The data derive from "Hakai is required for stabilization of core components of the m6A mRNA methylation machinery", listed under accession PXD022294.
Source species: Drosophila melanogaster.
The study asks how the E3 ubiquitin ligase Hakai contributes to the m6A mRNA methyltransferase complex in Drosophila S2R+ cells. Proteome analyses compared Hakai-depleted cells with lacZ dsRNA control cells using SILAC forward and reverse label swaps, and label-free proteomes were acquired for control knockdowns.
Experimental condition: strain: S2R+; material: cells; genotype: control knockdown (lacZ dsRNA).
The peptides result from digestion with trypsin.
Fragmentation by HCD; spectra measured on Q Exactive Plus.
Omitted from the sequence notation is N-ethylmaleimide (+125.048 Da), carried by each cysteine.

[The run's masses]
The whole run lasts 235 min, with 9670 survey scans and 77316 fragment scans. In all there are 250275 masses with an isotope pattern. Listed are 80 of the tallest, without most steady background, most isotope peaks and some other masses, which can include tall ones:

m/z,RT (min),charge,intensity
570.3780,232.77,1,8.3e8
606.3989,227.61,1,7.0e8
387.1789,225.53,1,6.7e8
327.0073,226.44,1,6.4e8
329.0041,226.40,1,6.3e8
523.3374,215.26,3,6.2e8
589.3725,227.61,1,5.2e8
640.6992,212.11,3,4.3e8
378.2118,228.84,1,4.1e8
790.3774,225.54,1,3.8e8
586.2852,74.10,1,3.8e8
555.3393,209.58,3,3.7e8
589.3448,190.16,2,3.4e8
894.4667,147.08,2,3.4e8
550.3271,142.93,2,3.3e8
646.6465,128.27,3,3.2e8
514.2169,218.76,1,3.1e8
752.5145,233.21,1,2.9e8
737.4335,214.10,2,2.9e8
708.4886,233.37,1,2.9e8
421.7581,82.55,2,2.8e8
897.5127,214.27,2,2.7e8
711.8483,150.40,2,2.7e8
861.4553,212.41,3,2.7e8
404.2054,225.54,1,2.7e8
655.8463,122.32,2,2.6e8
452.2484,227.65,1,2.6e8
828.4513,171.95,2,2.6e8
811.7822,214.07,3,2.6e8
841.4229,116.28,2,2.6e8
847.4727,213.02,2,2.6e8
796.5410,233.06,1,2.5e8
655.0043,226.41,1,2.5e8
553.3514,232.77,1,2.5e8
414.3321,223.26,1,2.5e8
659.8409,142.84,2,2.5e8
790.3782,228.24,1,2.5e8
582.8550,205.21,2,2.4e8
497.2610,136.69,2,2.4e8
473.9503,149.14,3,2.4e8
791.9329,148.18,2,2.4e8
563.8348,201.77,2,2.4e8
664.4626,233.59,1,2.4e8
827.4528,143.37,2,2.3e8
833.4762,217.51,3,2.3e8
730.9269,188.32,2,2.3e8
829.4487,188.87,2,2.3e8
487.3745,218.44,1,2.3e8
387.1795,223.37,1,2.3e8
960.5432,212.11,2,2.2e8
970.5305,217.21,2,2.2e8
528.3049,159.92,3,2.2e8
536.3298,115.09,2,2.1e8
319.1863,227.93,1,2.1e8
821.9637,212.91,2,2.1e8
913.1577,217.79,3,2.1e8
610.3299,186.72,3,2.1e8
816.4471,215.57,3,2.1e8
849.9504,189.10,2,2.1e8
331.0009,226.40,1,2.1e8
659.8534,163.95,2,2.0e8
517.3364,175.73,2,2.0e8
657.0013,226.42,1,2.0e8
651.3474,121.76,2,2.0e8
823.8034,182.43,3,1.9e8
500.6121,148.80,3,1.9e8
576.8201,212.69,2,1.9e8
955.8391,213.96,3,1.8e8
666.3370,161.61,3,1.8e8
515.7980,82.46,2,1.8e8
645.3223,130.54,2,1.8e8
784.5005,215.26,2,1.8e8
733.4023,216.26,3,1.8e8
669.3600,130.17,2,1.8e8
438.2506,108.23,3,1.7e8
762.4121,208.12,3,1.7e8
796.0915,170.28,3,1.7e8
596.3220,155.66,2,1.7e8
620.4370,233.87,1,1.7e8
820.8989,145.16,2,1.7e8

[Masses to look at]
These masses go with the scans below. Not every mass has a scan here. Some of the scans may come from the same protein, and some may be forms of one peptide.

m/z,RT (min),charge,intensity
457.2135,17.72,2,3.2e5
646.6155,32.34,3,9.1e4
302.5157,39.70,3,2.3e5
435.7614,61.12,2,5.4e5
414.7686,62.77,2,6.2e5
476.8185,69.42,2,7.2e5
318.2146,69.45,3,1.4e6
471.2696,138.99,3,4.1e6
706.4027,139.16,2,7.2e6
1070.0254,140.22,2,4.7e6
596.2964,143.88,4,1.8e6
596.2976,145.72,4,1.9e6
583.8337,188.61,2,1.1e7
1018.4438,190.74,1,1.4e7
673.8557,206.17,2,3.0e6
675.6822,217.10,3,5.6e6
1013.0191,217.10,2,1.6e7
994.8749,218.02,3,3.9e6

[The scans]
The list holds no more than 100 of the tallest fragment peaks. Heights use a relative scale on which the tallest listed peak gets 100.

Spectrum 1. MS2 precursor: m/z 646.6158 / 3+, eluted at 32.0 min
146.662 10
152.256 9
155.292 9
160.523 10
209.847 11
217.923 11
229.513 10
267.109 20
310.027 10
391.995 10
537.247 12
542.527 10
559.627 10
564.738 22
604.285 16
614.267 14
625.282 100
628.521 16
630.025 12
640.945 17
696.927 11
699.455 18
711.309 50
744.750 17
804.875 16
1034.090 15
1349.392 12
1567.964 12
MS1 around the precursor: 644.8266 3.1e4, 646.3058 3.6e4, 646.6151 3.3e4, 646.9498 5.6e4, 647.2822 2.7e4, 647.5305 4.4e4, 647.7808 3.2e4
Candidates, best first: {"HEDLKEM(+15.99)NDVSSGM(+15.99)ASR": "90%"}
Source protein: Nipped-B protein (Nipped-B, Q7PLI2)
Peak labels:
m/z 537.247: y5
m/z 711.309: y7
m/z 267.109: b2
m/z 564.738: b9^2
m/z 614.267: b10^2
m/z 625.282: prec-64^3
m/z 640.945: prec-17^3

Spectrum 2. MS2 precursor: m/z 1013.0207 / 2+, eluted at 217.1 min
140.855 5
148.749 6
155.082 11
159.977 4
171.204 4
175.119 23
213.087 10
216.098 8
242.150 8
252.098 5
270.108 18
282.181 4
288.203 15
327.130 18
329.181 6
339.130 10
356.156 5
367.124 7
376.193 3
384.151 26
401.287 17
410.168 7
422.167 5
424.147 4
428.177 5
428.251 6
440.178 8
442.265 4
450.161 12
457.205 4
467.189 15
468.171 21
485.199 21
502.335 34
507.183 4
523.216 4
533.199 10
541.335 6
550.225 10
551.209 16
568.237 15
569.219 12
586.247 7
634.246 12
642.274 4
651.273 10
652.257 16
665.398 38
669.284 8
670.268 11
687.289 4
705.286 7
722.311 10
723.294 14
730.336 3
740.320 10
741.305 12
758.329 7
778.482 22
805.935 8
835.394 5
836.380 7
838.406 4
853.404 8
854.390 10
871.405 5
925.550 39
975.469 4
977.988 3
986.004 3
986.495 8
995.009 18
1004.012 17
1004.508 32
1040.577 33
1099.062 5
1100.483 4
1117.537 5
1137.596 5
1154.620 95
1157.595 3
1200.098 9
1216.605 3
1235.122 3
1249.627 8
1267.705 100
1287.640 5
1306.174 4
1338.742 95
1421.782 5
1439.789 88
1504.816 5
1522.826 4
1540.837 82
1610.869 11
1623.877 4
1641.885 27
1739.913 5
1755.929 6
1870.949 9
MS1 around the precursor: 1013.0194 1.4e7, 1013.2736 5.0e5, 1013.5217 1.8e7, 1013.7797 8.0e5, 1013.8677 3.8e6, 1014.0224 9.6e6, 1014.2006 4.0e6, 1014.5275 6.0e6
Candidates, best first: {"GPDNTTTALNDFLYTLLR": "99%"}
Source protein: Nipped-B protein (Nipped-B, Q7PLI2)
Peak labels:
m/z 175.119: y1
m/z 288.203: y2
m/z 401.287: y3
m/z 502.335: y4
m/z 665.398: y5
m/z 778.482: y6
m/z 925.550: y7
m/z 1040.577: y8
m/z 1154.620: y9
m/z 1267.705: y10
m/z 1338.742: y11
m/z 1439.789: y12
m/z 1540.837: y13
m/z 1641.885: y14
m/z 1755.929: y15
m/z 1870.949: y16
m/z 155.082: b2
m/z 270.108: b3
m/z 384.151: b4
m/z 485.199: b5
m/z 586.247: b6
m/z 687.289: b7
m/z 758.329: b8
m/z 1100.483: b11
m/z 1137.596: y9-17
m/z 1421.782: y12-18
m/z 1522.826: y13-18
m/z 1623.877: y14-18
m/z 252.098: b3-18
m/z 367.124: b4-17
m/z 467.189: b5-18
m/z 468.171: b5-17
m/z 568.237: b6-18
m/z 569.219: b6-17
m/z 669.284: b7-18
m/z 670.268: b7-17
m/z 740.320: b8-18
m/z 741.305: b8-17
m/z 853.404: b9-18
m/z 854.390: b9-17
m/z 356.156: a4
m/z 457.205: a5
m/z 730.336: a8
m/z 1004.012: prec-18^2
m/z 1004.508: prec-17^2
m/z 213.087: int PD
m/z 216.098: int NT
m/z 327.130: int PDN
m/z 428.177: int PDNT
Probably mixed in: VSLQIVSDGAETVEPLLAVAAHFVTDSNR, 3+, precursor 1013.54. Ions: y3 376.193, b4 428.251, b5 541.335, y7 838.406, y8 975.469, y10 1117.537, y11 1216.605, y12 1287.640, y15 1610.869, y16 1739.913

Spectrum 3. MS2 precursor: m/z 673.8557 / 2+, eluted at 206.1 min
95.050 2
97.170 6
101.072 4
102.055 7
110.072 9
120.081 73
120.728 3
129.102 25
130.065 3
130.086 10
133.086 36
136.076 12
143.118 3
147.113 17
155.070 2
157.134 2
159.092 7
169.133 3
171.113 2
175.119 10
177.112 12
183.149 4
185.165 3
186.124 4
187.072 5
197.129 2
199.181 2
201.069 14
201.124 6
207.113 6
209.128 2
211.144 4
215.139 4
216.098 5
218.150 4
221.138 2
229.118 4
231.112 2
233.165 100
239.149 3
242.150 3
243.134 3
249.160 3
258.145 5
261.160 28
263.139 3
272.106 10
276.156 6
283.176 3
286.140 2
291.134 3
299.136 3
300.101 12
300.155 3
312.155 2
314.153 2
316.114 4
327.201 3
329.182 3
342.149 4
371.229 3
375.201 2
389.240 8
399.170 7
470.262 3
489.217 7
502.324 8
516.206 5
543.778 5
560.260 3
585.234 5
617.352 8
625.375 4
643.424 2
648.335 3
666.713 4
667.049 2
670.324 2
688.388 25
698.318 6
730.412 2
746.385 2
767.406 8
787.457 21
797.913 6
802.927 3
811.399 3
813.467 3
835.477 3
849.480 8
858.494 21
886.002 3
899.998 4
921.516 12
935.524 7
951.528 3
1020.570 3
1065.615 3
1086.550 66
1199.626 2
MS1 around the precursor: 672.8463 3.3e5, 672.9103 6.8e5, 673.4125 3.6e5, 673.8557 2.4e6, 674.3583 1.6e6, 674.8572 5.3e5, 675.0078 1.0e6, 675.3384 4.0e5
Candidates, best first: {"FICAVADILEK": "99%"}
Source protein: Nipped-B protein (Nipped-B, Q7PLI2)
Peak labels:
m/z 147.113: y1
m/z 276.156: y2
m/z 389.240: y3
m/z 502.324: y4
m/z 617.352: y5
m/z 688.388: y6
m/z 787.457: y7
m/z 858.494: y8
m/z 1086.550: y9
m/z 543.778: y9^2
m/z 1199.626: y10
m/z 261.160: b2
m/z 489.217: b3
m/z 560.260: b4
m/z 129.102: y1-18
m/z 130.086: y1-17
m/z 258.145: y2-18
m/z 371.229: y3-18
m/z 233.165: a2
m/z 143.118: int AV-28
m/z 171.113: int AV
m/z 187.072: int AD
m/z 201.124: int DI-28
m/z 215.139: int LE-28
m/z 229.118: int DI
m/z 242.150: int AVA
m/z 243.134: int LE
m/z 272.106: int CA-28
m/z 286.140: int VAD
m/z 300.101: int CA
m/z 300.155: int ADI
m/z 314.153: int IC-28
m/z 342.149: int IC
m/z 399.170: int CAV
m/z 102.055: immonium E
m/z 120.081: immonium F

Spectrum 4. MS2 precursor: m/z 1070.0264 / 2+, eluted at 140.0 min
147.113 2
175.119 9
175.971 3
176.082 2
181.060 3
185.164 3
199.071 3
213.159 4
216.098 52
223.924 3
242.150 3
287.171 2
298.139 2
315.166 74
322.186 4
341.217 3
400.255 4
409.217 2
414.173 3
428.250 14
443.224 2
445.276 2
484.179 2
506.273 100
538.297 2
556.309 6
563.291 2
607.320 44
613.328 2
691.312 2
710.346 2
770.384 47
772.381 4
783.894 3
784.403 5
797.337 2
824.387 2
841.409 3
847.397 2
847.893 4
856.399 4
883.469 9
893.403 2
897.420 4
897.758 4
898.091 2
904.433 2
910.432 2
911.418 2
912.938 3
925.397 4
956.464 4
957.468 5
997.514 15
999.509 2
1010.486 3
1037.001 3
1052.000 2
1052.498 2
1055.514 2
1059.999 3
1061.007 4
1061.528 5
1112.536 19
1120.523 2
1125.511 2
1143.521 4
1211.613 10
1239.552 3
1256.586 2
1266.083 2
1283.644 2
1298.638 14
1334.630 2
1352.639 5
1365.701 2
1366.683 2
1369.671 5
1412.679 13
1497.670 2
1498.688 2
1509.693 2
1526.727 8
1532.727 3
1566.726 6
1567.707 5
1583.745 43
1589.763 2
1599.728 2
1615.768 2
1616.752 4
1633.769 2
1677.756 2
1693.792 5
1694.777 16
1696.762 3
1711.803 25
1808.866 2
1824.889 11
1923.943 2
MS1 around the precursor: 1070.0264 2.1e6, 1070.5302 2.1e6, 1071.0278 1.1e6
Candidates, best first: {"SQVIQGNNSVDNIYTPSFR": "99%"}
Source protein: Nipped-B protein (Nipped-B, Q7PLI2)
Peak labels:
m/z 175.119: y1
m/z 322.186: y2
m/z 409.217: y3
m/z 506.273: y4
m/z 607.320: y5
m/z 770.384: y6
m/z 883.469: y7
m/z 997.514: y8
m/z 1112.536: y9
m/z 1211.613: y10
m/z 1298.638: y11
m/z 1412.679: y12
m/z 1526.727: y13
m/z 1583.745: y14
m/z 1711.803: y15
m/z 856.399: y15^2
m/z 1824.889: y16
m/z 1923.943: y17
m/z 216.098: b2
m/z 315.166: b3
m/z 428.250: b4
m/z 556.309: b5
m/z 613.328: b6
m/z 841.409: b8
m/z 1256.586: b12
m/z 1369.671: b13
m/z 1532.727: b14
m/z 1633.769: b15
m/z 1509.693: y13-17
m/z 1566.726: y14-17
m/z 1693.792: y15-18
m/z 1694.777: y15-17
m/z 847.397: y15-18^2
m/z 847.893: y15-17^2
m/z 904.433: y16-17^2
m/z 199.071: b2-17
m/z 298.139: b3-17
m/z 538.297: b5-18
m/z 710.346: b7-17
m/z 824.387: b8-17
m/z 910.432: b9-18
m/z 911.418: b9-17
m/z 1010.486: b10-17
m/z 1125.511: b11-17
m/z 1239.552: b12-17
m/z 1352.639: b13-17
m/z 1615.768: b15-18
m/z 1616.752: b15-17
m/z 287.171: a3
m/z 400.255: a4
m/z 185.164: int VI-28
m/z 213.159: int VI
m/z 242.150: int IQ
m/z 341.217: int QVI
m/z 414.173: int QGNN

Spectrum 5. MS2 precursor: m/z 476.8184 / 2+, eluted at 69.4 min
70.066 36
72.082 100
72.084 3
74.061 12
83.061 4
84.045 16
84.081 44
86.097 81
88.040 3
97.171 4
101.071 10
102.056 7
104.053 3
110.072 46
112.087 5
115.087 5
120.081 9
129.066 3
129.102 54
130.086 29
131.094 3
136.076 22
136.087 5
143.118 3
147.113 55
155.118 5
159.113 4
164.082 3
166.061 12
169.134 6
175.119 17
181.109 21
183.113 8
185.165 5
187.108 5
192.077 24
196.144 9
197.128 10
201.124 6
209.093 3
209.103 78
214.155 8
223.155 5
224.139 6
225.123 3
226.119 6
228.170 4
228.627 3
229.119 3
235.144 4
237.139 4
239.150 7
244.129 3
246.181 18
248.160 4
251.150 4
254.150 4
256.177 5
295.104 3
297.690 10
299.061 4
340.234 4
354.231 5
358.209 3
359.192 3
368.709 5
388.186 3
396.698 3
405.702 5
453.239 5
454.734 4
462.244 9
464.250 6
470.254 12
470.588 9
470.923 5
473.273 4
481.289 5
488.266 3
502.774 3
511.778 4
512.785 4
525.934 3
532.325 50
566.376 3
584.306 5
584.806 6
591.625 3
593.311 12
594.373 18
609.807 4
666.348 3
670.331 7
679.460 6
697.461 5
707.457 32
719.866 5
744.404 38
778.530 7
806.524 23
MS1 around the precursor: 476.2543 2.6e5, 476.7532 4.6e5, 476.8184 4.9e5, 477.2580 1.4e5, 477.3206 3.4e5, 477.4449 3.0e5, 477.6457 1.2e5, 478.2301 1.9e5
Candidates, best first: {"VRPQLLVK": "90%"}
Source protein: Nipped-B protein (Nipped-B, Q7PLI2)
Peak labels:
m/z 147.113: y1
m/z 246.181: y2
m/z 697.461: y6
m/z 256.177: b2
m/z 481.289: b4
m/z 594.373: b5
m/z 297.690: b5^2
m/z 707.457: b6
m/z 354.231: b6^2
m/z 806.524: b7
m/z 129.102: y1-18
m/z 130.086: y1-17
m/z 228.170: y2-18
m/z 239.150: b2-17
m/z 566.376: a5
m/z 679.460: a6
m/z 778.530: a7
m/z 70.066: immonium P
m/z 72.082: immonium V
m/z 84.045: immonium Q-17
m/z 84.081: immonium K-17
m/z 86.097: immonium L/I
m/z 101.071: immonium Q
m/z 112.087: immonium R-17

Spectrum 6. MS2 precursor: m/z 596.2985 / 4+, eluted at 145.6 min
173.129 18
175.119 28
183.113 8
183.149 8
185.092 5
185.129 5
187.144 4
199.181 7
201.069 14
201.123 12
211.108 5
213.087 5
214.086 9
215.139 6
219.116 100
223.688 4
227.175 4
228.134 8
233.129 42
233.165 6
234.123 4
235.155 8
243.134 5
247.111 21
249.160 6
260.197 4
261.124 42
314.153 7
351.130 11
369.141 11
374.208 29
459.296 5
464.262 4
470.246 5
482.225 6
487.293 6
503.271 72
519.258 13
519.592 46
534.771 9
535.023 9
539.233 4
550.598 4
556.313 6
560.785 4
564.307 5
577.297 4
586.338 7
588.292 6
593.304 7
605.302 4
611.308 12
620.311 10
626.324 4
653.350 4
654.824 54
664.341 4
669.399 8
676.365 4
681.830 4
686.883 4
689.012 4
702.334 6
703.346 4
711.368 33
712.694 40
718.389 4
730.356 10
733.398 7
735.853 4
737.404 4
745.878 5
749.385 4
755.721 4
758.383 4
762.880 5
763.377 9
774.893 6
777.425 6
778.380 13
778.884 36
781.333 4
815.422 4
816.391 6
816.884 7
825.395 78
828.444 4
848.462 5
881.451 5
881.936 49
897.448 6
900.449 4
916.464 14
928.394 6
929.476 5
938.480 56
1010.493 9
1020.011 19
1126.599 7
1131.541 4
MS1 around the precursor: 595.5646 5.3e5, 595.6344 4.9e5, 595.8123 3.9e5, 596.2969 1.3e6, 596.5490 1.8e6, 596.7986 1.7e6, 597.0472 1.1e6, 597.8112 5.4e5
Candidates, best first: {"M(+15.99)VPYLICLSTDHRIESAHR": "99%"}
Source protein: Nipped-B protein (Nipped-B, Q7PLI2)
Peak labels:
m/z 175.119: y1
m/z 470.246: y4
m/z 503.271: y8^2
m/z 560.785: y9^2
m/z 611.308: y10^2
m/z 654.824: y11^2
m/z 711.368: y12^2
m/z 825.395: y13^2
m/z 550.598: y13^3
m/z 881.936: y14^2
m/z 588.292: y14^3
m/z 938.480: y15^2
m/z 1020.011: y16^2
m/z 712.694: y17^3
m/z 534.771: y17^4
m/z 247.111: b2
m/z 620.311: b5
m/z 733.398: b6
m/z 816.391: y13-18^2
m/z 816.884: y13-17^2
m/z 929.476: y15-18^2
m/z 183.113: b2-64
m/z 556.313: b5-64
m/z 669.399: b6-64
m/z 897.448: b7-64
m/z 219.116: a2
m/z 173.129: int LS-28
m/z 199.181: int LI-28
m/z 201.123: int LS
m/z 215.139: int IE-28
m/z 227.175: int LI
m/z 233.129: int PY-28
m/z 243.134: int IE
m/z 261.124: int PY
m/z 374.208: int PYL
m/z 487.293: int PYLI
m/z 535.023: y17^4 isotope

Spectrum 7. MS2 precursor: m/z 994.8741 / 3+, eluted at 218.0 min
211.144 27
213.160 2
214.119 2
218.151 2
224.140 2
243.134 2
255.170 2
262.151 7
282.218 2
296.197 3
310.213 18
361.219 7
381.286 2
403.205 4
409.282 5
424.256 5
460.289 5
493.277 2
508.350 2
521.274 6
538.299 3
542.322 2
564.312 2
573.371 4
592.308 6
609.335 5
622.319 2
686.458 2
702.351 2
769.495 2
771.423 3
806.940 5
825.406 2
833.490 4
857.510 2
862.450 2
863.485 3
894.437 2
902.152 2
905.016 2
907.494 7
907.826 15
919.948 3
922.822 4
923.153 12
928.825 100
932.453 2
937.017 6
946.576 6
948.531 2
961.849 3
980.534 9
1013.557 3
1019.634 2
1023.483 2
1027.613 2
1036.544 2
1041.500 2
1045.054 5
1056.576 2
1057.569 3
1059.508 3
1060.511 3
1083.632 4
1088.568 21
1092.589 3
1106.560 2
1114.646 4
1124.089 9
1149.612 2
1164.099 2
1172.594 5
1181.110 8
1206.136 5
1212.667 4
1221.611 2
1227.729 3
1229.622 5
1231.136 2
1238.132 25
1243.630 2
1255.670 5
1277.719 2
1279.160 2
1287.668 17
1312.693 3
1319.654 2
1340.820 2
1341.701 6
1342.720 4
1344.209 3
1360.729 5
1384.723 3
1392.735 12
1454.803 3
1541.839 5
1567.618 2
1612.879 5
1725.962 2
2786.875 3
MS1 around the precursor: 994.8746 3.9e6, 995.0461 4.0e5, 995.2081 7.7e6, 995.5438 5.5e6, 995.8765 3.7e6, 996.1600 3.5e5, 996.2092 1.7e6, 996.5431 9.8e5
Candidates, best first: {"VVPLVNNASESFLASLEEHLM(+15.99)LLVVSR": "99%"}
Source protein: Nipped-B protein (Nipped-B, Q7PLI2)
Peak labels:
m/z 262.151: y2
m/z 361.219: y3
m/z 460.289: y4
m/z 573.371: y5
m/z 686.458: y6
m/z 833.490: y7
m/z 946.576: y8
m/z 1083.632: y9
m/z 542.322: y9^2
m/z 1212.667: y10
m/z 1454.803: y12
m/z 1541.839: y13
m/z 771.423: y13^2
m/z 1612.879: y14
m/z 806.940: y14^2
m/z 1725.962: y15
m/z 863.485: y15^2
m/z 937.017: y16^2
m/z 980.534: y17^2
m/z 1045.054: y18^2
m/z 1088.568: y19^2
m/z 1124.089: y20^2
m/z 1181.110: y21^2
m/z 1238.132: y22^2
m/z 1287.668: y23^2
m/z 1344.209: y24^2
m/z 1392.735: y25^2
m/z 928.825: y25^3
m/z 961.849: y26^3
m/z 296.197: b3
m/z 409.282: b4
m/z 508.350: b5
m/z 769.495: y7-64
m/z 1019.634: y9-64
m/z 1277.719: y11-64
m/z 905.016: y16-64^2
m/z 948.531: y17-64^2
m/z 1036.544: y18-17^2
m/z 1056.576: y19-64^2
m/z 1172.594: y21-17^2
m/z 1206.136: y22-64^2
m/z 1229.622: y22-17^2
m/z 1255.670: y23-64^2
m/z 1279.160: y23-17^2
m/z 1360.729: y25-64^2
m/z 381.286: a4
m/z 310.213: int VPL
m/z 424.256: int PLVN
m/z 538.299: int PLVNN
m/z 609.335: int PLVNNA

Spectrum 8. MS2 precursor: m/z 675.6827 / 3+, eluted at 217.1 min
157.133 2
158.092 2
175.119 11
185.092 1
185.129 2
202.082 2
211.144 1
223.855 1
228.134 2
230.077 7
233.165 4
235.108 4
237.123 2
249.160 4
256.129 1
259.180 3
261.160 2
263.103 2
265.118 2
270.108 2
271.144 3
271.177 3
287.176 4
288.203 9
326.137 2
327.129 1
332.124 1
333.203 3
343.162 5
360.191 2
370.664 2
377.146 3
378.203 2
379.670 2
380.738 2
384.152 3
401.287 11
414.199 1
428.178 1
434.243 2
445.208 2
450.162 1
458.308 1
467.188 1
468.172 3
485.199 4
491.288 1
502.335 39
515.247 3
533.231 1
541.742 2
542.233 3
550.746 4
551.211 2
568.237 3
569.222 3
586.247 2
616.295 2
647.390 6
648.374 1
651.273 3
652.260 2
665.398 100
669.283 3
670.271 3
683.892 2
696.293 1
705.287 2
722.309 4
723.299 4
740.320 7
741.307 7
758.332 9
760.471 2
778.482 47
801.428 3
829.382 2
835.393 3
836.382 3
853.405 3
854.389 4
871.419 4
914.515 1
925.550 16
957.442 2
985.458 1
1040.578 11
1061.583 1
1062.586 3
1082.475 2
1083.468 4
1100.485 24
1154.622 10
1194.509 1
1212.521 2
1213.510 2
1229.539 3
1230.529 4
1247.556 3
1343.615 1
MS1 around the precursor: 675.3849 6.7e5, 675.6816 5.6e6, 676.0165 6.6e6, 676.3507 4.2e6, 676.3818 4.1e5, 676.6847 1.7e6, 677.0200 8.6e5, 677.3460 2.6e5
The same neutral mass as scan 2, at another charge and at about the same time. The peaks in common include scan 2's y2, y3, y4, y5, y6, y7, y8 and y9.
Candidates, best first: {"GPDNTTTALNDFLYTLLR": "99%"}
Source protein: Nipped-B protein (Nipped-B, Q7PLI2)
Peak labels:
m/z 175.119: y1
m/z 288.203: y2
m/z 401.287: y3
m/z 502.335: y4
m/z 665.398: y5
m/z 333.203: y5^2
m/z 778.482: y6
m/z 925.550: y7
m/z 1040.578: y8
m/z 1154.622: y9
m/z 270.108: b3
m/z 384.152: b4
m/z 485.199: b5
m/z 586.247: b6
m/z 758.332: b8
m/z 871.419: b9
m/z 985.458: b10
m/z 1100.485: b11
m/z 1247.556: b12
m/z 158.092: y1-17
m/z 271.177: y2-17
m/z 647.390: y5-18
m/z 648.374: y5-17
m/z 760.471: y6-18
m/z 380.738: y6-18^2
m/z 467.188: b5-18
m/z 468.172: b5-17
m/z 568.237: b6-18
m/z 569.222: b6-17
m/z 669.283: b7-18
m/z 670.271: b7-17
m/z 740.320: b8-18
m/z 741.307: b8-17
m/z 853.405: b9-18
m/z 854.389: b9-17
m/z 1082.475: b11-18
m/z 1083.468: b11-17
m/z 1229.539: b12-18
m/z 1230.529: b12-17
m/z 1343.615: b13-17
m/z 157.133: int AL-28
m/z 185.129: int AL
m/z 202.082: int DN-28
m/z 228.134: int LN
m/z 230.077: int DN
m/z 233.165: int FL-28
m/z 235.108: int DF-28
m/z 237.123: int YT-28
m/z 261.160: int FL
m/z 263.103: int DF
m/z 265.118: int YT
m/z 327.129: int PDN
m/z 343.162: int LND
m/z 360.191: int LYT-18
m/z 377.146: int NDF
m/z 378.203: int LYT
m/z 414.199: int ALND
m/z 428.178: int PDNT
m/z 491.288: int LYTL

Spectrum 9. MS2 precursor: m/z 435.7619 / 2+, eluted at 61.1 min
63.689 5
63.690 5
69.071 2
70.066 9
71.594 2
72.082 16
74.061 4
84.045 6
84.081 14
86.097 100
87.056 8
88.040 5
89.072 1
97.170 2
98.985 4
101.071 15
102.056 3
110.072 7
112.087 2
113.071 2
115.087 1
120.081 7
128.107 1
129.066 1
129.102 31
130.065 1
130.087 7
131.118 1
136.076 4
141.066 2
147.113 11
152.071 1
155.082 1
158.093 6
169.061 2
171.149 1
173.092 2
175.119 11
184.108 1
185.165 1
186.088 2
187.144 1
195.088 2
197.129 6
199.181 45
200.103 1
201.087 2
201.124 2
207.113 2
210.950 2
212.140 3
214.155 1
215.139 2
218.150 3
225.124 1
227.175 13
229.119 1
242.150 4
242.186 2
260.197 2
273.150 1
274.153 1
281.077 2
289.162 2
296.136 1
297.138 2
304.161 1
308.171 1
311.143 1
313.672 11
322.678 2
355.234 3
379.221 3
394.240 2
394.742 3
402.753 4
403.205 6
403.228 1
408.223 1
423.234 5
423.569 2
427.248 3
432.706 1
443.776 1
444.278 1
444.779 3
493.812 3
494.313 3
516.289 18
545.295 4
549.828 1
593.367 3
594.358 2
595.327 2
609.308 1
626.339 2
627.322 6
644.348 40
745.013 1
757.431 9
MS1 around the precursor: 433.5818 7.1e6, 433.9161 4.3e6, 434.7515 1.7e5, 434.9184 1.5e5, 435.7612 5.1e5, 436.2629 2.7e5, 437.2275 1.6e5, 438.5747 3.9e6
Candidates, best first: {"ILQINNR": "99%"}
Source protein: Nipped-B protein (Nipped-B, Q7PLI2)
Peak labels:
m/z 175.119: y1
m/z 289.162: y2
m/z 403.205: y3
m/z 516.289: y4
m/z 644.348: y5
m/z 322.678: y5^2
m/z 757.431: y6
m/z 379.221: y6^2
m/z 227.175: b2
m/z 355.234: b3
m/z 158.093: y1-17
m/z 627.322: y5-17
m/z 199.181: a2
m/z 427.248: prec-17^2
m/z 214.155: int LQ-28
m/z 242.150: int LQ
m/z 84.045: immonium Q-17
m/z 86.097: immonium L/I
m/z 87.056: immonium N
m/z 101.071: immonium Q
m/z 112.087: immonium R-17

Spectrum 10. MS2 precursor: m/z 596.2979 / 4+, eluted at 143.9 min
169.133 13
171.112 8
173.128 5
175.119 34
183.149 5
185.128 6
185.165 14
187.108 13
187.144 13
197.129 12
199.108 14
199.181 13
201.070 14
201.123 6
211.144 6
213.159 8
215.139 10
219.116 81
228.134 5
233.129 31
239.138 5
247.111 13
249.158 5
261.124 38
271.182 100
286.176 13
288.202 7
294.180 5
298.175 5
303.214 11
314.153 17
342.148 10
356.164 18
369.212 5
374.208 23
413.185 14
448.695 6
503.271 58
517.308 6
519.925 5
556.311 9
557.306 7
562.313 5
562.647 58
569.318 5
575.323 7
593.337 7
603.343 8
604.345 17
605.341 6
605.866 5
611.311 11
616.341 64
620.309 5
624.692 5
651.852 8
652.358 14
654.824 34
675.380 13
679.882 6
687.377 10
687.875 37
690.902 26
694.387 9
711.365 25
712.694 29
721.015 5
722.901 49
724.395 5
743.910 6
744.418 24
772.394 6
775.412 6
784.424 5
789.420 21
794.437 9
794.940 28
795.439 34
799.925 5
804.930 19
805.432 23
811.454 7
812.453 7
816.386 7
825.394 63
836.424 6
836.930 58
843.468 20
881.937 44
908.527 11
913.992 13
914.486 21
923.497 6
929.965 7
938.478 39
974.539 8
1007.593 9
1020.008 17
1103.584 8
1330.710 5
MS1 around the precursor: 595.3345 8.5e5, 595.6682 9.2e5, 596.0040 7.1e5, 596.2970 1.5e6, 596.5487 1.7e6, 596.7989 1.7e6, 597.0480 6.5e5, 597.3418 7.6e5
Same precursor as scan 6, but 2 min earlier. The peaks in common include that scan's y10^2, y11^2, y12^2, y13^2, y14^2, y15^2, y16^2 and y17^3.
Candidates, best first: {"M(+15.99)VPYLICLSTDHRIESAHR": "99%"}
Source protein: Nipped-B protein (Nipped-B, Q7PLI2)
Peak labels:
m/z 175.119: y1
m/z 503.271: y8^2
m/z 611.311: y10^2
m/z 654.824: y11^2
m/z 711.365: y12^2
m/z 825.394: y13^2
m/z 881.937: y14^2
m/z 938.478: y15^2
m/z 1020.008: y16^2
m/z 712.694: y17^3
m/z 247.111: b2
m/z 620.309: b5
m/z 816.386: y13-18^2
m/z 929.965: y15-17^2
m/z 556.311: b5-64
m/z 219.116: a2
m/z 374.208: int PYL
Probably mixed in: VPTIATVEALNASVDRK, 3+, precursor 595.34. Ions: b2 197.129, b3 298.175, y2 303.214, y4 517.308, y5 604.345, y6 675.380, y7 789.420, b8 811.454

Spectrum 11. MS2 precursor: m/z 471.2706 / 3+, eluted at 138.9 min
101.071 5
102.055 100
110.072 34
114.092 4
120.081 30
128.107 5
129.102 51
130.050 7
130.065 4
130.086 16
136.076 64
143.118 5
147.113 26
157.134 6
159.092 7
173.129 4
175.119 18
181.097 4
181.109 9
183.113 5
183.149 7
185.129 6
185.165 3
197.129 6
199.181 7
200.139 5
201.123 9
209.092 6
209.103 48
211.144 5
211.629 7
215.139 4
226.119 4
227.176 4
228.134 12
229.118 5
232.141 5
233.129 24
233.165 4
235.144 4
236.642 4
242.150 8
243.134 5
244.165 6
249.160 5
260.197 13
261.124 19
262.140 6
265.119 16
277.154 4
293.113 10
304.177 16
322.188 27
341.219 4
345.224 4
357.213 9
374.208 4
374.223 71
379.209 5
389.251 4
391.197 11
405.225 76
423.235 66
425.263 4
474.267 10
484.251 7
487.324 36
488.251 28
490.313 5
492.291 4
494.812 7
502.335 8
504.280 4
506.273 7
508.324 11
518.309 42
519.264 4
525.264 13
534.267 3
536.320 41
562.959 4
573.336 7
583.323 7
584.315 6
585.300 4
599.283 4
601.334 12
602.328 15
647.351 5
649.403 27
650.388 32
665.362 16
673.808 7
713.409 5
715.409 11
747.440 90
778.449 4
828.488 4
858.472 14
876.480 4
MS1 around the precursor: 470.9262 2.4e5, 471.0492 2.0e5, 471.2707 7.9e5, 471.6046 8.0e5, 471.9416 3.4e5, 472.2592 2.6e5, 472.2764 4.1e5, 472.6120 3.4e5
Candidates, best first: {"HAITIEPYLNIK": "99%"}
Source protein: Nipped-B protein (Nipped-B, Q7PLI2)
Peak labels:
m/z 147.113: y1
m/z 260.197: y2
m/z 487.324: y4
m/z 244.165: y4^2
m/z 650.388: y5
m/z 747.440: y6
m/z 374.223: y6^2
m/z 876.480: y7
m/z 209.103: b2
m/z 322.188: b3
m/z 423.235: b4
m/z 536.320: b5
m/z 665.362: b6
m/z 129.102: y1-18
m/z 130.086: y1-17
m/z 357.213: y3-17
m/z 858.472: y7-18
m/z 304.177: b3-18
m/z 405.225: b4-18
m/z 518.309: b5-18
m/z 647.351: b6-18
m/z 181.109: a2
m/z 508.324: a5
m/z 157.134: int AI-28
m/z 185.129: int AI
m/z 197.129: int IT-18
m/z 200.139: int LN-28
m/z 215.139: int IT
m/z 228.134: int LN
m/z 233.129: int PY-28
m/z 243.134: int IE
m/z 249.160: int YL-28
m/z 261.124: int PY
m/z 277.154: int YL
m/z 341.219: int LNI
m/z 374.208: int PYL
m/z 391.197: int YLN
m/z 488.251: int PYLN
m/z 504.280: int YLNI
m/z 601.334: int PYLNI
m/z 102.055: immonium E
m/z 110.072: immonium H
m/z 136.076: immonium Y

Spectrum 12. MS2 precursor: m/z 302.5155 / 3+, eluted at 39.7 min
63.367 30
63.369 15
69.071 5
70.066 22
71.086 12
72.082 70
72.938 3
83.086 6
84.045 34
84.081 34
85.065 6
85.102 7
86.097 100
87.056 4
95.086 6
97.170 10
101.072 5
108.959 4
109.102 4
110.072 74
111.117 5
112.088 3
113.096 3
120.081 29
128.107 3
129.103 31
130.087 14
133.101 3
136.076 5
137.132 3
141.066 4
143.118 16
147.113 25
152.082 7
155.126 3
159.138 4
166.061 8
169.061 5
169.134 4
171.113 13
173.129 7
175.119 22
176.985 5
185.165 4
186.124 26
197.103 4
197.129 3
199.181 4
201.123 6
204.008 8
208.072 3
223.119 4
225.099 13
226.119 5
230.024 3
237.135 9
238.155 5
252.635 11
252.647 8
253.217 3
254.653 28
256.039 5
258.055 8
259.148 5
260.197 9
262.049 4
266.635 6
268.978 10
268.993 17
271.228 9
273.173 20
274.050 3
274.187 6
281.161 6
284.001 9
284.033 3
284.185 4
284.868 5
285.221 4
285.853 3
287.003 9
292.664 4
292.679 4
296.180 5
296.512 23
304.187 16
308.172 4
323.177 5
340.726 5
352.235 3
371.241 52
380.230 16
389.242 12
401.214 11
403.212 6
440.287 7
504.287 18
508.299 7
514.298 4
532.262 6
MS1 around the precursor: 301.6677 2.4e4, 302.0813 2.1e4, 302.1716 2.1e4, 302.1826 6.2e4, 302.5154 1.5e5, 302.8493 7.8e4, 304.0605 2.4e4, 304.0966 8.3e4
Candidates, best first: {"QGLVHPVR": "99%"}
Source protein: Nipped-B protein (Nipped-B, Q7PLI2)
Peak labels:
m/z 175.119: y1
m/z 274.187: y2
m/z 371.241: y3
m/z 186.124: y3^2
m/z 508.299: y4
m/z 254.653: y4^2
m/z 304.187: y5^2
m/z 389.242: y7^2
m/z 169.061: b2-17
m/z 281.161: b3-18
m/z 380.230: b4-18
m/z 259.148: b5-18^2
m/z 101.072: a1
m/z 296.512: prec-18^3
m/z 143.118: int GL-28
m/z 169.134: int PV-28
m/z 171.113: int GL
m/z 197.129: int PV
m/z 237.135: int VH
m/z 70.066: immonium P
m/z 72.082: immonium V
m/z 84.045: immonium Q-17
m/z 86.097: immonium L/I
m/z 110.072: immonium H
m/z 112.088: immonium R-17

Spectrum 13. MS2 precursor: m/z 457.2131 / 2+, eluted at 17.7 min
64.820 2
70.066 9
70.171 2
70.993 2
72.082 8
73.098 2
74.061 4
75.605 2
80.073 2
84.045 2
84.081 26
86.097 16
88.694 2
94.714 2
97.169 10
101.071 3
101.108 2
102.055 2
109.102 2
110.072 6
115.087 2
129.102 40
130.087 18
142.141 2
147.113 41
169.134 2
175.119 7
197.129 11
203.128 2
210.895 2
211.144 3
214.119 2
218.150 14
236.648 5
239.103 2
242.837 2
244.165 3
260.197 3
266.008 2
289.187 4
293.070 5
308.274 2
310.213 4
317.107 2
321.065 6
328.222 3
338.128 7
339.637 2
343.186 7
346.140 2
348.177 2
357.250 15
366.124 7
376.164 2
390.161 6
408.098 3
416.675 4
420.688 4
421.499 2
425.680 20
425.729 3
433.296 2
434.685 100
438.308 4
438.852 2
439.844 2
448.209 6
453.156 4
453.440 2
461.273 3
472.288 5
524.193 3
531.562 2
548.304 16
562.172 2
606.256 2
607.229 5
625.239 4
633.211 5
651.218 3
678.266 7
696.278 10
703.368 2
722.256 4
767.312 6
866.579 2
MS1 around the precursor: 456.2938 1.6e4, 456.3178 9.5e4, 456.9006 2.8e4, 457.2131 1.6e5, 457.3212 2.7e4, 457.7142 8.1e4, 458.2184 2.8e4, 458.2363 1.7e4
Candidates, best first: {"CHSATAAK": "99%"}
Source protein: Nipped-B protein (Nipped-B, Q7PLI2)
Peak labels:
m/z 147.113: y1
m/z 218.150: y2
m/z 289.187: y3
m/z 461.273: y5
m/z 548.304: y6
m/z 343.186: y7^2
m/z 366.124: b2
m/z 453.156: b3
m/z 524.193: b4
m/z 625.239: b5
m/z 696.278: b6
m/z 767.312: b7
m/z 129.102: y1-18
m/z 130.087: y1-17
m/z 607.229: b5-18
m/z 678.266: b6-18
m/z 339.637: b6-18^2
m/z 338.128: a2
m/z 448.209: prec-18^2
m/z 74.061: immonium T
m/z 84.081: immonium K-17
m/z 101.108: immonium K
m/z 110.072: immonium H

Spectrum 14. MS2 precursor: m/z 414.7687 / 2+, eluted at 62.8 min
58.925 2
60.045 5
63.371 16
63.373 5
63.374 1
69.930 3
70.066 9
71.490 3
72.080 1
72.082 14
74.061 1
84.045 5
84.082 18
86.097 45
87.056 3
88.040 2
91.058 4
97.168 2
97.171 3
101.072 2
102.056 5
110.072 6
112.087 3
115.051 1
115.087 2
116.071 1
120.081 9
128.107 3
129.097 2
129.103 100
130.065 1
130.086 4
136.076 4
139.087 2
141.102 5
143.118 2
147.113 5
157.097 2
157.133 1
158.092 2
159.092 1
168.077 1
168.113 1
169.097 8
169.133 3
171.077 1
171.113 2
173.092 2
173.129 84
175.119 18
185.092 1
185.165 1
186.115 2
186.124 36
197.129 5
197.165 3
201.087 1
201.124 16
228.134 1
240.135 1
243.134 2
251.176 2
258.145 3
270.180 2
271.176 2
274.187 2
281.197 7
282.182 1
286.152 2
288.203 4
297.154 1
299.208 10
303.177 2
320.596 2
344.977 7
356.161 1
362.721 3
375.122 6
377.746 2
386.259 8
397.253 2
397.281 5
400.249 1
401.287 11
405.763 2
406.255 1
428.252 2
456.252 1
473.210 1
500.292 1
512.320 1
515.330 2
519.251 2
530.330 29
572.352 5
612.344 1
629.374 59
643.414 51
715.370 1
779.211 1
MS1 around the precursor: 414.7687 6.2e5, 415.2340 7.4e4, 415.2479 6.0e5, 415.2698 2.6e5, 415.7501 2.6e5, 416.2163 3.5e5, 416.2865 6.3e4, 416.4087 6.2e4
Candidates, best first: {"GKLEIIR": "99%"}
Source protein: Nipped-B protein (Nipped-B, Q7PLI2)
Peak labels:
m/z 175.119: y1
m/z 288.203: y2
m/z 401.287: y3
m/z 530.330: y4
m/z 643.414: y5
m/z 386.259: y6^2
m/z 186.124: b2
m/z 299.208: b3
m/z 428.252: b4
m/z 158.092: y1-17
m/z 271.176: y2-17
m/z 512.320: y4-18
m/z 377.746: y6-17^2
m/z 168.113: b2-18
m/z 169.097: b2-17
m/z 281.197: b3-18
m/z 282.182: b3-17
m/z 405.763: prec-18^2
m/z 406.255: prec-17^2
m/z 84.045: immonium E-18
m/z 84.082: immonium K-17
m/z 86.097: immonium L/I
m/z 102.056: immonium E
m/z 112.087: immonium R-17

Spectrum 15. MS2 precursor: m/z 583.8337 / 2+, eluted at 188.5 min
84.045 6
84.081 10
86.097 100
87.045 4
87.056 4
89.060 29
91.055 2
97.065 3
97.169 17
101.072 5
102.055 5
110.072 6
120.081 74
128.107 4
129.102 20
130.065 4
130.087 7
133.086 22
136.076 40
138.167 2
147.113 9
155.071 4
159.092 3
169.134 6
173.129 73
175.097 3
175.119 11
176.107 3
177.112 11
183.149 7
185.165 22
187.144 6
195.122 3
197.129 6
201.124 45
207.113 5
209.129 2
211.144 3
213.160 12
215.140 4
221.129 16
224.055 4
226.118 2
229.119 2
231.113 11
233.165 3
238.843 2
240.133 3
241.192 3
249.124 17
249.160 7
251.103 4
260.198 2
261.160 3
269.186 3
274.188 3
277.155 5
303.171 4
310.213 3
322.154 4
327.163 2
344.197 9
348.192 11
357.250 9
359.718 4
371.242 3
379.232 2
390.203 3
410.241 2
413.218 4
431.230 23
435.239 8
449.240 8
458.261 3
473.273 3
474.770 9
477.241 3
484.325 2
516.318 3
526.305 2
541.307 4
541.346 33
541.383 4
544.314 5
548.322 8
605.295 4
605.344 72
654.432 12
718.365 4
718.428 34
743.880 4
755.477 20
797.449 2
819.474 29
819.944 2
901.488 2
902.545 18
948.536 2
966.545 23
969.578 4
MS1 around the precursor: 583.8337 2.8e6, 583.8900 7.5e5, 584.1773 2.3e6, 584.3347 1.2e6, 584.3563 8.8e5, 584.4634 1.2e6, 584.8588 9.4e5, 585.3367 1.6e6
Candidates, best first: {"SLFTIGILM(+15.99)R": "99%"}
Source protein: Nipped-B protein (Nipped-B, Q7PLI2)
Peak labels:
m/z 175.119: y1
m/z 322.154: y2
m/z 435.239: y3
m/z 548.322: y4
m/z 605.344: y5
m/z 718.428: y6
m/z 359.718: y6^2
m/z 819.474: y7
m/z 410.241: y7^2
m/z 966.545: y8
m/z 201.124: b2
m/z 348.192: b3
m/z 449.240: b4
m/z 371.242: y3-64
m/z 484.325: y4-64
m/z 541.346: y5-64
m/z 654.432: y6-64
m/z 755.477: y7-64
m/z 902.545: y8-64
m/z 948.536: y8-18
m/z 474.770: y8-18^2
m/z 431.230: b4-18
m/z 544.314: b5-18
m/z 173.129: a2
m/z 187.144: int TI-28
m/z 197.129: int TI-18
m/z 215.140: int TI
m/z 221.129: int FT-28
m/z 231.113: int FT-18
m/z 233.165: int LF-28
m/z 249.124: int FT
m/z 261.160: int LF
m/z 86.097: immonium L/I
m/z 120.081: immonium F

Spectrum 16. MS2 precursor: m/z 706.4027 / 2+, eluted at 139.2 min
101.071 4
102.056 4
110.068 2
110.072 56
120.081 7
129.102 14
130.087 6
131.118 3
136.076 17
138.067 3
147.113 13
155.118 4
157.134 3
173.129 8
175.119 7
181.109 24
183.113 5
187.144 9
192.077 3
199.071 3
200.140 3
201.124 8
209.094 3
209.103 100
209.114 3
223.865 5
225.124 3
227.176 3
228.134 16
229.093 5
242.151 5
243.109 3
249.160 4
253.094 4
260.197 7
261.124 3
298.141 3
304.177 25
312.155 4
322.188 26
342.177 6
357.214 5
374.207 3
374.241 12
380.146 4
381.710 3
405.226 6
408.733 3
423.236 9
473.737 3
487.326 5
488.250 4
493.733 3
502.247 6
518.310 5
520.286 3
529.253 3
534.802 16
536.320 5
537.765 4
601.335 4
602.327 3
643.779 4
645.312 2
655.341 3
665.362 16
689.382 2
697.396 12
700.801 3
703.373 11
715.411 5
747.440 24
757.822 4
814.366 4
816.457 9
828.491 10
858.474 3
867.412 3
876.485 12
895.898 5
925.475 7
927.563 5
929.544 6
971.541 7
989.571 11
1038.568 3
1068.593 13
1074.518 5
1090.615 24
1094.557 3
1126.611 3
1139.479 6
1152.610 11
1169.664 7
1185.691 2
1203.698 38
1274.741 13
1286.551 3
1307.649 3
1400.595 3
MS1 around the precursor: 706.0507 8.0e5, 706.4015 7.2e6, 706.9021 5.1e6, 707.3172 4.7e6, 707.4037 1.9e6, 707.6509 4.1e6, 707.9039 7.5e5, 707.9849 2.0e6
The same neutral mass as scan 11, in a different charge state and at about the same time. The peaks in common include scan 11's b4, b5, b6, y1, y2, y4, y6 and y7.
Candidates, best first: {"HAITIEPYLNIK": "99%"}
Source protein: Nipped-B protein (Nipped-B, Q7PLI2)
Peak labels:
m/z 147.113: y1
m/z 260.197: y2
m/z 374.241: y3
m/z 487.326: y4
m/z 747.440: y6
m/z 876.485: y7
m/z 989.571: y8
m/z 1090.615: y9
m/z 1203.698: y10
m/z 1274.741: y11
m/z 209.103: b2
m/z 322.188: b3
m/z 423.236: b4
m/z 536.320: b5
m/z 665.362: b6
m/z 381.710: b7^2
m/z 925.475: b8
m/z 1038.568: b9
m/z 1152.610: b10
m/z 129.102: y1-18
m/z 130.087: y1-17
m/z 357.214: y3-17
m/z 858.474: y7-18
m/z 1185.691: y10-18
m/z 304.177: b3-18
m/z 405.226: b4-18
m/z 518.310: b5-18
m/z 181.109: a2
m/z 697.396: prec-18^2
m/z 200.140: int LN-28
m/z 228.134: int LN
m/z 261.124: int PY
m/z 374.207: int PYL
m/z 488.250: int PYLN
m/z 601.335: int PYLNI
m/z 102.056: immonium E
m/z 110.072: immonium H
m/z 136.076: immonium Y
Probably mixed in: LQNQVILQELGR, 2+, precursor 705.91. Ions: y1 175.119, b2 242.151, y5 602.327, y6 715.411, y7 828.491, y8 927.563, y10 1169.664

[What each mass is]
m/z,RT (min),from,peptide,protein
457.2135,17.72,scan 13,CHSATAAK,Nipped-B
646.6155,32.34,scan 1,HEDLKEM(+15.99)NDVSSGM(+15.99)ASR,Nipped-B
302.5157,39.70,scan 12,QGLVHPVR,Nipped-B
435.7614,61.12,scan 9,ILQINNR,Nipped-B
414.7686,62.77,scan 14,GKLEIIR,Nipped-B
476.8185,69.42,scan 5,VRPQLLVK,Nipped-B
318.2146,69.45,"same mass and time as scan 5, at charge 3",VRPQLLVK,Nipped-B
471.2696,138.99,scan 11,HAITIEPYLNIK,Nipped-B
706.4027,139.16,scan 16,HAITIEPYLNIK,Nipped-B
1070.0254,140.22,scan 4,SQVIQGNNSVDNIYTPSFR,Nipped-B
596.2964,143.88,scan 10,M(+15.99)VPYLICLSTDHRIESAHR,Nipped-B
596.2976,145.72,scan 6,M(+15.99)VPYLICLSTDHRIESAHR,Nipped-B
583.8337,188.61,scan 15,SLFTIGILM(+15.99)R,Nipped-B
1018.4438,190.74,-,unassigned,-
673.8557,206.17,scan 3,FICAVADILEK,Nipped-B
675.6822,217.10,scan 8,GPDNTTTALNDFLYTLLR,Nipped-B
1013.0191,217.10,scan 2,GPDNTTTALNDFLYTLLR,Nipped-B
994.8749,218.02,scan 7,VVPLVNNASESFLASLEEHLM(+15.99)LLVVSR,Nipped-B

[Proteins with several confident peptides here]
- Scans 1, 2, 3, 4, 5, 6, 7, 8, 9, 10, 11, 12, 13, 14, 15 and 16: 13 peptides of Nipped-B protein (Nipped-B, Q7PLI2). These scans cover residues 1379-1444, 1486-1504, 1506-1515, 1628-1644, 1678-1704, 1737-1750 and 1756-1773 of its 2077 residues.